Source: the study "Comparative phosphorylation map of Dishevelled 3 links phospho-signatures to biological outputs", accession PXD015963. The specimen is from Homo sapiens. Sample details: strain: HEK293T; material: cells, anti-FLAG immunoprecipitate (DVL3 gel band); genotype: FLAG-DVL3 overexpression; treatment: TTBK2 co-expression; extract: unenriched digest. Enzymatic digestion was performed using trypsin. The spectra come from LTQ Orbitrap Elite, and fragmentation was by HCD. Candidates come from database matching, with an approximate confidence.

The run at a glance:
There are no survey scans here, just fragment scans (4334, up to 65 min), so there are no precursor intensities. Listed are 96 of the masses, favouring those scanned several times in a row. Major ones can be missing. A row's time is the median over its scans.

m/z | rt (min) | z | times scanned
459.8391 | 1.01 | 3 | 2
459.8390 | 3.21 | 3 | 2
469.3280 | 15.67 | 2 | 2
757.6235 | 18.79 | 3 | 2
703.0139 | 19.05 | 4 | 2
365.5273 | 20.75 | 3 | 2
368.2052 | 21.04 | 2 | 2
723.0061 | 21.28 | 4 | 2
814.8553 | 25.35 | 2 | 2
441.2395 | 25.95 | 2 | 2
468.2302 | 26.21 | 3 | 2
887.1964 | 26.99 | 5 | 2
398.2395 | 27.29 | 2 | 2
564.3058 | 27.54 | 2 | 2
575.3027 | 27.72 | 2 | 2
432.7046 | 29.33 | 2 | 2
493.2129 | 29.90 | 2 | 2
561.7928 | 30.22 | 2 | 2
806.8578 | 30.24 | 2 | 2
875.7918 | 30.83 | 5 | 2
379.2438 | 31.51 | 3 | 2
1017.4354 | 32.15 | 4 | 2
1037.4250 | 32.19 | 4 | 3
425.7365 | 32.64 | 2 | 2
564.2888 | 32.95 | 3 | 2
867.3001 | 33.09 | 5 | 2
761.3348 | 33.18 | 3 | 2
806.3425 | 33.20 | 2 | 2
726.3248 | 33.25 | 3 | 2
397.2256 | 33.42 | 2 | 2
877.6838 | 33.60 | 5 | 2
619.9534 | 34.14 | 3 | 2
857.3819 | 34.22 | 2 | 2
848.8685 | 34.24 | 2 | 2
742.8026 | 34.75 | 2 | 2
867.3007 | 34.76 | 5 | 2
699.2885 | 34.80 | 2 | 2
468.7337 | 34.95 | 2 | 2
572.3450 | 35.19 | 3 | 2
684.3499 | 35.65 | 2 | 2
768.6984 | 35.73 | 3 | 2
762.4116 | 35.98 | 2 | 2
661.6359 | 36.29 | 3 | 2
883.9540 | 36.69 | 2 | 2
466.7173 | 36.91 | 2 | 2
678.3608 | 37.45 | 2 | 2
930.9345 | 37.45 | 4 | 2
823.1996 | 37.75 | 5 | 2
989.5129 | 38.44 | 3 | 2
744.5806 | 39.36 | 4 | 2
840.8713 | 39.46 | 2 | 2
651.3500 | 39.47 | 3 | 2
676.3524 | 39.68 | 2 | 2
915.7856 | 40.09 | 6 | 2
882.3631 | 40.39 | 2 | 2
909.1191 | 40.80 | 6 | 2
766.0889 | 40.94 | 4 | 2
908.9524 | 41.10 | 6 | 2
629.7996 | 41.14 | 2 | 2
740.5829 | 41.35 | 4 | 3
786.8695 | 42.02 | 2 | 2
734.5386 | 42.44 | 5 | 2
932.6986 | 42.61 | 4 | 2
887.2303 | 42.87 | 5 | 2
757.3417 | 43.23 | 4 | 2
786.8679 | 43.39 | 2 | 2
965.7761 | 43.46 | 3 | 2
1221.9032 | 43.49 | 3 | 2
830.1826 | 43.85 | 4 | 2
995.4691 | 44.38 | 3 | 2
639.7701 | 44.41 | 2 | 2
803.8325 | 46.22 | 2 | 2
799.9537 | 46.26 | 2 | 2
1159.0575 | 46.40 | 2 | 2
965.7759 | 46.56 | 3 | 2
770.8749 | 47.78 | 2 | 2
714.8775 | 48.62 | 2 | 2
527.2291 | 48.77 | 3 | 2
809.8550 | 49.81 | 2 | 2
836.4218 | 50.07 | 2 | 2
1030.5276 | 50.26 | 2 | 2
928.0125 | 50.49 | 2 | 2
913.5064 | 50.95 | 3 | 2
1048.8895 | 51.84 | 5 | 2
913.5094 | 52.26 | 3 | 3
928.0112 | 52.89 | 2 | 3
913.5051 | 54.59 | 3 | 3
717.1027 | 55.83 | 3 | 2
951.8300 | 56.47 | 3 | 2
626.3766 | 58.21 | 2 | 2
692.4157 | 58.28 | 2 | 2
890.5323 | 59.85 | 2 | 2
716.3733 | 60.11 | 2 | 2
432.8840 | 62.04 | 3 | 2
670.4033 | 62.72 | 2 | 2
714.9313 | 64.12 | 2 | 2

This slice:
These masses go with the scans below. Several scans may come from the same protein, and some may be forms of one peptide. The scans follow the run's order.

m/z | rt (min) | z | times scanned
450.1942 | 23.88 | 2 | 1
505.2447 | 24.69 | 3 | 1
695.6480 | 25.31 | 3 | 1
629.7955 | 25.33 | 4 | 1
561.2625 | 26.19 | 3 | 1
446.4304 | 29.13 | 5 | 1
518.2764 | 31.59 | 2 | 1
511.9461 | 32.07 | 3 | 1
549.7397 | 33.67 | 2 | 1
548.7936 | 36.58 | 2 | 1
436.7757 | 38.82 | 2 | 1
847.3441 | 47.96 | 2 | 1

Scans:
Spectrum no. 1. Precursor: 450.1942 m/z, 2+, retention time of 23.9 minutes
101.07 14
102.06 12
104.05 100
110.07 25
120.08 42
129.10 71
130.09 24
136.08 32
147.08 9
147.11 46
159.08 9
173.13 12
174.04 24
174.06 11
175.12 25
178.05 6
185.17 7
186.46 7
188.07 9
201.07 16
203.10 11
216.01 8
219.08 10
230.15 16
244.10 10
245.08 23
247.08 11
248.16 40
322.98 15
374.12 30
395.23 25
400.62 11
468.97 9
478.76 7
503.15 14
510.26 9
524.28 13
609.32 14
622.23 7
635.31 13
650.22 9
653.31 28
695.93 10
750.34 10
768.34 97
Candidates:
1. MDEEFTK	high, 99%
Source protein: Eukaryotic translation initiation factor 3 subunit C (EIF3C, Q99613) (or a close relative)
Annotation: 102.06 -> Imm-E; 104.05 -> Imm-M; 120.08 -> Imm-F; 129.10 -> y1-H2O; 130.09 -> y1-NH3; 147.11 -> y1; 219.08 -> a2; 230.15 -> y2-H2O; 245.08 -> internal DE; 247.08 -> b2; 248.16 -> y2; 374.12 -> internal DEE; 395.23 -> y3; 524.28 -> y4; 635.31 -> y5-H2O; 653.31 -> y5; 750.34 -> y6-H2O; 768.34 -> y6

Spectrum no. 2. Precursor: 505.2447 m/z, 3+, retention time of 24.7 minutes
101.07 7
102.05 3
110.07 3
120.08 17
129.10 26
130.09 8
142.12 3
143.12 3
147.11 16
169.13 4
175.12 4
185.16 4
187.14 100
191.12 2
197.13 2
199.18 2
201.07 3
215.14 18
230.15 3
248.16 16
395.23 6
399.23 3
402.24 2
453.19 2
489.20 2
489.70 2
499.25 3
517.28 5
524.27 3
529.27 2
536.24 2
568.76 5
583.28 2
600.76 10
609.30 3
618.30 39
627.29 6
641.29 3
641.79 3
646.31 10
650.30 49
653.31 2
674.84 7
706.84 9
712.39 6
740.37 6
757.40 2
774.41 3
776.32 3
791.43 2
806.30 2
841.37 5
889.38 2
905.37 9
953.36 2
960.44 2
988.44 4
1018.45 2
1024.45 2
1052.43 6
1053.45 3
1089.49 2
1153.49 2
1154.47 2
Against scan 1, the neutral mass is about 614.34 Da heavier. Recurring here: scan 1's y1, y2, y3, y4 and y5.
Candidates:
1. TLVERM[Oxidation]DEEFTK	high, 99%
Source protein: Eukaryotic translation initiation factor 3 subunit C (EIF3C, Q99613) (or a close relative)
Annotation: 102.05 -> Imm-E; 120.08 -> Imm-F; 129.10 -> y1-H2O; 130.09 -> y1-NH3; 147.11 -> y1; 187.14 -> a2; 197.13 -> b2-H2O; 215.14 -> b2; 230.15 -> y2-H2O; 248.16 -> y2; 395.23 -> y3; 524.27 -> y4; 536.24 -> y8++; 568.76 -> y9-CH4SO++; 600.76 -> y9++; 618.30 -> y10-CH4SO++; 641.29 -> y10-H2O++; 641.79 -> y10-NH3++; 650.30 -> y10++; 653.31 -> y5; 674.84 -> y11-CH4SO++; 706.84 -> y11++

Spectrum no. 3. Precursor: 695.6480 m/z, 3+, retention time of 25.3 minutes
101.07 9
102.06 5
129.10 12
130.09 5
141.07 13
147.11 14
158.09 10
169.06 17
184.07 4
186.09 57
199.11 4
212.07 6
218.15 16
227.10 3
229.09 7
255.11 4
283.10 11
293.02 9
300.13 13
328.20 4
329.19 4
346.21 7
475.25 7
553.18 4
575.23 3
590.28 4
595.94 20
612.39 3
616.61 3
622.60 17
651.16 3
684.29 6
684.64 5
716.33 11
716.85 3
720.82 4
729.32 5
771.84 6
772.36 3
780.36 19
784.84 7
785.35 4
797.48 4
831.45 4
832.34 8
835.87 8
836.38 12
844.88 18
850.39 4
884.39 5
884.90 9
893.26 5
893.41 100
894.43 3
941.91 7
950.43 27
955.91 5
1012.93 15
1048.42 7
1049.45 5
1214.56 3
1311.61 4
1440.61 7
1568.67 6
Candidates:
1. ANNPEQNRLSEC[+125.0477]EEQAK	fairly high, 90%
Source protein: Staphylococcal nuclease domain-containing protein 1 (SND1, Q7KZF4)
Annotation: 101.07 -> Imm-Q; 102.06 -> Imm-E; 129.10 -> y1-H2O; 130.09 -> y1-NH3; 147.11 -> y1; 158.09 -> a2; 169.06 -> b2-NH3; 186.09 -> b2; 199.11 -> internal PE-CO; 218.15 -> y2; 227.10 -> internal PE; 229.09 -> internal NN; 283.10 -> b3-NH3; 300.13 -> b3; 328.20 -> y3-H2O; 329.19 -> y3-NH3; 346.21 -> y3; 475.25 -> y4; 595.94 -> y14+++; 716.33 -> y11++; 771.84 -> y12-NH3++; 780.36 -> y12++; 832.34 -> y6; 835.87 -> y13-H2O++; 836.38 -> y13-H2O++ 13C; 844.88 -> y13++; 884.39 -> y14-H2O++; 884.90 -> y14-NH3++; 893.41 -> y14++; 941.91 -> y15-NH3++; 950.43 -> y15++; 1048.42 -> y8

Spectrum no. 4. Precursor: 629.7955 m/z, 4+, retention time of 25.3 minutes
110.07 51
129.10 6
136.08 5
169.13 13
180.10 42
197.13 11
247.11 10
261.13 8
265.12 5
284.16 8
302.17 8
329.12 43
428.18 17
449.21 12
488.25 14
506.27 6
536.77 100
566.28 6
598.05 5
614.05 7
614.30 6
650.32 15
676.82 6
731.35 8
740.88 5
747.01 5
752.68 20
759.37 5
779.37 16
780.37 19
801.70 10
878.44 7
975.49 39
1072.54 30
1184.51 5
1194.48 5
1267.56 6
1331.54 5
Candidates:
1. LM[Oxidation]ENM[Oxidation]RNDIASHPPVEGSYAPR	fairly high, 90%
Source protein: Staphylococcal nuclease domain-containing protein 1 (SND1, Q7KZF4)
Annotation: 110.07 -> Imm-H; 136.08 -> Imm-Y; 197.13 -> b2-CH4SO; 261.13 -> b2; 488.25 -> y9++; 506.27 -> y4; 536.77 -> y10++; 650.32 -> y6; 740.88 -> y14++; 752.68 -> y20+++; 779.37 -> y7; 801.70 -> y21+++; 878.44 -> y8; 975.49 -> y9; 1072.54 -> y10

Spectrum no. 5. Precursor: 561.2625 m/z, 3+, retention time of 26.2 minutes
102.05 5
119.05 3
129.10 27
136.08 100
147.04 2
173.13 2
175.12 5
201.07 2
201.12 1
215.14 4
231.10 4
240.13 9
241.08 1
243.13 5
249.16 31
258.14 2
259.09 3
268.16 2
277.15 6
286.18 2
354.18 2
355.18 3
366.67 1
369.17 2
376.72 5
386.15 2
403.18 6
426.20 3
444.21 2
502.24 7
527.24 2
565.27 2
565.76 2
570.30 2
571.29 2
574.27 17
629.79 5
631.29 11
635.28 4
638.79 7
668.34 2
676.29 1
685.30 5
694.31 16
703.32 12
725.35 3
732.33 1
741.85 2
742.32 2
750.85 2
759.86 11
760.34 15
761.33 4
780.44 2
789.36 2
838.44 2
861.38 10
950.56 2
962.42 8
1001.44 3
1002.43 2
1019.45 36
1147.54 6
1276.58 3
Candidates:
1. YLEEKGTTEEVC[+125.0477]R	fairly high, 90%
Source protein: Eukaryotic translation initiation factor 3 subunit C (EIF3C, Q99613) (or a close relative)
Annotation: 102.05 -> Imm-E; 136.08 -> Imm-Y; 175.12 -> y1; 215.14 -> internal LE-CO; 231.10 -> internal TE; 240.13 -> internal EK-H2O; 241.08 -> internal EE-H2O; 243.13 -> internal LE; 249.16 -> a2; 258.14 -> internal EK; 259.09 -> internal EE; 277.15 -> b2; 386.15 -> y2-NH3; 403.18 -> y2; 426.20 -> y10+++; 444.21 -> internal EEKG; 502.24 -> y3; 565.27 -> y9-H2O++; 565.76 -> y9-NH3++; 574.27 -> y9++; 629.79 -> y10-H2O++; 631.29 -> y4; 638.79 -> y10++; 694.31 -> y11-H2O++; 703.32 -> y11++; 742.32 -> y5-H2O; 750.85 -> y12-H2O++; 759.86 -> y12++; 861.38 -> y6; 962.42 -> y7; 1001.44 -> y8-H2O; 1019.45 -> y8; 1147.54 -> y9; 1276.58 -> y10

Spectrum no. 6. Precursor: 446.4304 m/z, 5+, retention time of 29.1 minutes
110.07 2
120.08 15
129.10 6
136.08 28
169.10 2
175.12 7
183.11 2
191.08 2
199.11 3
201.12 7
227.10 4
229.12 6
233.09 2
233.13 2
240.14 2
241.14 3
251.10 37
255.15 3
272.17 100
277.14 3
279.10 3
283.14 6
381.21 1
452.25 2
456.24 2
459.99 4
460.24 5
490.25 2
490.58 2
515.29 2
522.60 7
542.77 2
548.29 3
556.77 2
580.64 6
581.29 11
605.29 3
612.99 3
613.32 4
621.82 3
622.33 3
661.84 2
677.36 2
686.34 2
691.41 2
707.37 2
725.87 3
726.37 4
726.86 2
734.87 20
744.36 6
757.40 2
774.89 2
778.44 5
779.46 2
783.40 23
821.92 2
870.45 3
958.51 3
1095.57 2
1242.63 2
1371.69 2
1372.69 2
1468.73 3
Candidates:
1. IDYPPEFHQRPGYLKDPR	fairly high, 90%
Source protein: YTH domain-containing protein 1 (YTHDC1, Q96MU7)
Annotation: 110.07 -> Imm-H; 120.08 -> Imm-F; 136.08 -> Imm-Y; 175.12 -> y1; 199.11 -> internal PE-CO; 201.12 -> a2; 227.10 -> internal PE; 229.12 -> b2; 251.10 -> internal DY-CO; 255.15 -> y2-NH3; 272.17 -> y2; 279.10 -> internal DY; 515.29 -> y4; 548.29 -> y13+++; 580.64 -> y14+++; 612.99 -> y15+++; 613.32 -> y15+++ 13C; 757.40 -> y12++; 821.92 -> y13++; 870.45 -> y14++

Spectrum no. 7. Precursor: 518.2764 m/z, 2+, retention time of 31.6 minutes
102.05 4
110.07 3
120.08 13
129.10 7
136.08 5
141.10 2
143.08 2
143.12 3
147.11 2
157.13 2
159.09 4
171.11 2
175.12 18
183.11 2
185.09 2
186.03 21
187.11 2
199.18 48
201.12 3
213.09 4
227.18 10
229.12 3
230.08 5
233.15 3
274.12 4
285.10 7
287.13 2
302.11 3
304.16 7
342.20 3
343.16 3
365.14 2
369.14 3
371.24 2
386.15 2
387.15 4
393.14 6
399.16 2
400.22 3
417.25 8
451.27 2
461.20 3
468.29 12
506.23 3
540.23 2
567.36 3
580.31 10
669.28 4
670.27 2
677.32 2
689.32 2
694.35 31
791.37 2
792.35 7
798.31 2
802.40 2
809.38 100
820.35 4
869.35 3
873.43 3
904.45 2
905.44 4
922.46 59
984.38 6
Candidates:
1. ILDNYIER	high, 99%
Source protein: ATP-dependent DNA/RNA helicase DHX36 (DHX36, Q9H2U1)
Annotation: 102.05 -> Imm-E; 136.08 -> Imm-Y; 175.12 -> y1; 199.18 -> a2; 201.12 -> internal LD-CO; 227.18 -> b2; 229.12 -> internal LD; 230.08 -> internal DN; 287.13 -> y2-NH3; 304.16 -> y2; 342.20 -> b3; 343.16 -> internal LDN; 393.14 -> internal DNY; 400.22 -> y3-NH3; 417.25 -> y3; 506.23 -> internal LDNY; 580.31 -> y4; 677.32 -> y5-NH3; 694.35 -> y5; 791.37 -> y6-H2O; 792.35 -> y6-NH3; 809.38 -> y6; 904.45 -> y7-H2O; 905.44 -> y7-NH3; 922.46 -> y7

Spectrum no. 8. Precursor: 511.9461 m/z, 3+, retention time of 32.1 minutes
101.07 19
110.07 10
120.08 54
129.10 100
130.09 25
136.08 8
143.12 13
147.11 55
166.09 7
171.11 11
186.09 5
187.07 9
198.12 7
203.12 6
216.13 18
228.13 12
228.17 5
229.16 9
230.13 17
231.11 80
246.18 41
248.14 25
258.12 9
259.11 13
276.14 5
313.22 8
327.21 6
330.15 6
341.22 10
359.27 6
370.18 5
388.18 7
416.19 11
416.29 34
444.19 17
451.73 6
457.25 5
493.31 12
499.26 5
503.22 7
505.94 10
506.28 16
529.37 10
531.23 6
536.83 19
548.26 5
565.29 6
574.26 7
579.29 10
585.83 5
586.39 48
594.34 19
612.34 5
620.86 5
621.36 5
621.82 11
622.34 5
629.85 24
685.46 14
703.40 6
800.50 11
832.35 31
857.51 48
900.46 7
Candidates:
1. QFADSKGDVGLGLVK	high, 99%
Source protein: Staphylococcal nuclease domain-containing protein 1 (SND1, Q7KZF4)
Annotation: 101.07 -> a1; 120.08 -> Imm-F; 129.10 -> y1-H2O; 130.09 -> y1-NH3; 143.12 -> internal GL-CO; 147.11 -> y1; 171.11 -> internal GL; 187.07 -> internal AD; 198.12 -> internal SK-H2O; 216.13 -> internal SK; 228.13 -> internal GLG; 228.17 -> y2-H2O; 229.16 -> y2-NH3; 246.18 -> y2; 248.14 -> a2; 258.12 -> b2-H2O; 259.11 -> b2-NH3; 276.14 -> b2; 330.15 -> b3-NH3; 341.22 -> internal GLGL; 359.27 -> y3; 416.19 -> b8-H2O++; 416.29 -> y4; 444.19 -> b4-H2O; 493.31 -> y10++; 505.94 -> precursor-H2O+++; 506.28 -> precursor-NH3+++; 529.37 -> y5; 531.23 -> b5-H2O; 536.83 -> y11++; 579.29 -> b12-H2O++; 585.83 -> y12-NH3++; 586.39 -> y6; 594.34 -> y12++; 620.86 -> y13-H2O++; 621.36 -> y13-H2O++ 13C; 629.85 -> y13++; 685.46 -> y7; 703.40 -> y14++; 800.50 -> y8; 832.35 -> b8-NH3; 857.51 -> y9

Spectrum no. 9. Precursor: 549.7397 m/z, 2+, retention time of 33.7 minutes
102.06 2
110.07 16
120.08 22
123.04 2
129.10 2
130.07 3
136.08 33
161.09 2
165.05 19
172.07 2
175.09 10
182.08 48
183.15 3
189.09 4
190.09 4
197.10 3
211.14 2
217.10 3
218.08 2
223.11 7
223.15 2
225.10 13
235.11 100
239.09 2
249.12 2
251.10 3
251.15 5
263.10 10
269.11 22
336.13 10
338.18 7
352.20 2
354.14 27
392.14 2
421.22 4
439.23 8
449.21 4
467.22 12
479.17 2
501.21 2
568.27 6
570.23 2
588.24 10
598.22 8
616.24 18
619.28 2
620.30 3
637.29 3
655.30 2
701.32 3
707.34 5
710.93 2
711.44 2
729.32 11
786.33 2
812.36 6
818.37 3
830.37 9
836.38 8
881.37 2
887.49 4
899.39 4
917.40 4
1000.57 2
Candidates:
1. DFESHITSY	high, 99%
Source protein: Eukaryotic translation initiation factor 3 subunit C (EIF3C, Q99613) (or a close relative)
Annotation: 102.06 -> Imm-E; 110.07 -> Imm-H; 120.08 -> Imm-F; 136.08 -> Imm-Y; 161.09 -> internal TS-CO; 182.08 -> y1; 189.09 -> internal TS; 197.10 -> internal SH-CO; 223.15 -> internal HI-CO; 225.10 -> internal SH; 235.11 -> a2; 251.10 -> y2-H2O; 251.15 -> internal HI; 263.10 -> b2; 269.11 -> y2; 336.13 -> internal ESH-H2O; 338.18 -> internal SHI; 352.20 -> internal HIT; 354.14 -> internal ESH; 392.14 -> b3; 439.23 -> internal SHIT; 467.22 -> internal ESHI; 479.17 -> b4; 501.21 -> internal FESH; 588.24 -> a5; 598.22 -> b5-H2O; 616.24 -> b5; 620.30 -> y5; 701.32 -> a6; 707.34 -> y6; 729.32 -> b6; 812.36 -> b7-H2O; 818.37 -> y7-H2O; 830.37 -> b7; 836.38 -> y7; 899.39 -> b8-H2O; 917.40 -> b8

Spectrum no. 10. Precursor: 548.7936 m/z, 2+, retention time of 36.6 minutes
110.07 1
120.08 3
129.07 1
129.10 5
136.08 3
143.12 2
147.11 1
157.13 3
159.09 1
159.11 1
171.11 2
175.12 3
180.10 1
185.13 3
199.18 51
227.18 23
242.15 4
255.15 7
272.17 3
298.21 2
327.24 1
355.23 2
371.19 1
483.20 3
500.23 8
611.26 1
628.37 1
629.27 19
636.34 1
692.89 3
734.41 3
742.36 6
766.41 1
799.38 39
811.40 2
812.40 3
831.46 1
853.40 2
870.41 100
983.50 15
Candidates:
1. LLAGIEC[+125.0477]PR	fairly high, 90%
Source protein: Staphylococcal nuclease domain-containing protein 1 (SND1, Q7KZF4)
Annotation: 129.07 -> internal AG; 143.12 -> internal GI-CO; 157.13 -> internal LA-CO; 171.11 -> internal GI; 175.12 -> y1; 185.13 -> internal LA; 199.18 -> a2; 227.18 -> b2; 242.15 -> internal LAG; 255.15 -> y2-NH3; 272.17 -> y2; 298.21 -> b3; 327.24 -> a4; 355.23 -> b4; 371.19 -> internal AGIE; 483.20 -> y3-NH3; 500.23 -> y3; 611.26 -> y4-H2O; 629.27 -> y4; 742.36 -> y5; 799.38 -> y6; 870.41 -> y7; 983.50 -> y8

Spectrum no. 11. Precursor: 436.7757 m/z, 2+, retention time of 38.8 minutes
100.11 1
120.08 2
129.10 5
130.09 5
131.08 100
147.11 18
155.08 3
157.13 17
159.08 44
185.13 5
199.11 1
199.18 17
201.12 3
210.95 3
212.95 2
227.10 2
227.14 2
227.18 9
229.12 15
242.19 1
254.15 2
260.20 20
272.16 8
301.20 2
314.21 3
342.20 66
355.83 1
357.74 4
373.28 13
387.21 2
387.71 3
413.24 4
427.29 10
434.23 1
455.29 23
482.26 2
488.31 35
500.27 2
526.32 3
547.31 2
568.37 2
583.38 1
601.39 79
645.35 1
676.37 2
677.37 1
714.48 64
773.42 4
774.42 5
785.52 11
Candidates:
1. SAIIDLIK	high, 99%
Source protein: ATP-dependent DNA/RNA helicase DHX36 (DHX36, Q9H2U1)
Annotation: 129.10 -> y1-H2O; 130.09 -> y1-NH3; 131.08 -> a2; 147.11 -> y1; 157.13 -> internal AI-CO; 159.08 -> b2; 185.13 -> internal AI; 199.18 -> internal II-CO; 201.12 -> internal ID-CO; 227.18 -> internal II; 229.12 -> internal ID; 242.19 -> y2-H2O; 254.15 -> b3-H2O; 260.20 -> y2; 272.16 -> b3; 301.20 -> y5++; 342.20 -> internal IID; 357.74 -> y6++; 373.28 -> y3; 413.24 -> internal AIID; 455.29 -> internal IIDL; 482.26 -> b5-H2O; 488.31 -> y4; 500.27 -> b5; 583.38 -> y5-H2O; 601.39 -> y5; 714.48 -> y6; 785.52 -> y7

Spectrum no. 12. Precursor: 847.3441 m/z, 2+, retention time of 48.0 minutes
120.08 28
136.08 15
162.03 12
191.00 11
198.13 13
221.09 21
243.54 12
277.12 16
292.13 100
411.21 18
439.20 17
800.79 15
Candidates: none found

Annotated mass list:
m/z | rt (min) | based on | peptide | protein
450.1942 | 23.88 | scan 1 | MDEEFTK | EIF3C (or a close relative)
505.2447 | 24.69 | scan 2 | TLVERM[Oxidation]DEEFTK | EIF3C (or a close relative)
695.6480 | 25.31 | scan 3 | ANNPEQNRLSEC[+125.0477]EEQAK | SND1
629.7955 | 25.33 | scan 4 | LM[Oxidation]ENM[Oxidation]RNDIASHPPVEGSYAPR | SND1
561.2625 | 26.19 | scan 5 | YLEEKGTTEEVC[+125.0477]R | EIF3C (or a close relative)
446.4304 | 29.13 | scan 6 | IDYPPEFHQRPGYLKDPR | YTHDC1
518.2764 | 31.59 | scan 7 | ILDNYIER | DHX36
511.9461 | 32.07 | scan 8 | QFADSKGDVGLGLVK | SND1
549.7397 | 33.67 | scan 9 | DFESHITSY | EIF3C (or a close relative)
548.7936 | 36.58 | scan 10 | LLAGIEC[+125.0477]PR | SND1
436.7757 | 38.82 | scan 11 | SAIIDLIK | DHX36
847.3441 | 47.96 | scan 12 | unlabelled | -

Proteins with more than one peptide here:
- Scans 1, 2, 5 and 9: 4 peptides of Eukaryotic translation initiation factor 3 subunit C (EIF3C, Q99613). These scans cover residues 151-159, 446-457 and 489-501 of its 913 residues. Each could also come from a close relative.
- Scans 3, 4, 8 and 10: 4 peptides of Staphylococcal nuclease domain-containing protein 1 (SND1, Q7KZF4). These scans cover residues 141-157, 554-562, 710-731 and 843-857 of its 910 residues.
- Scans 7 and 11: 2 peptides of ATP-dependent DNA/RNA helicase DHX36 (DHX36, Q9H2U1). These scans cover residues 244-251 and 981-988 of its 1008 residues.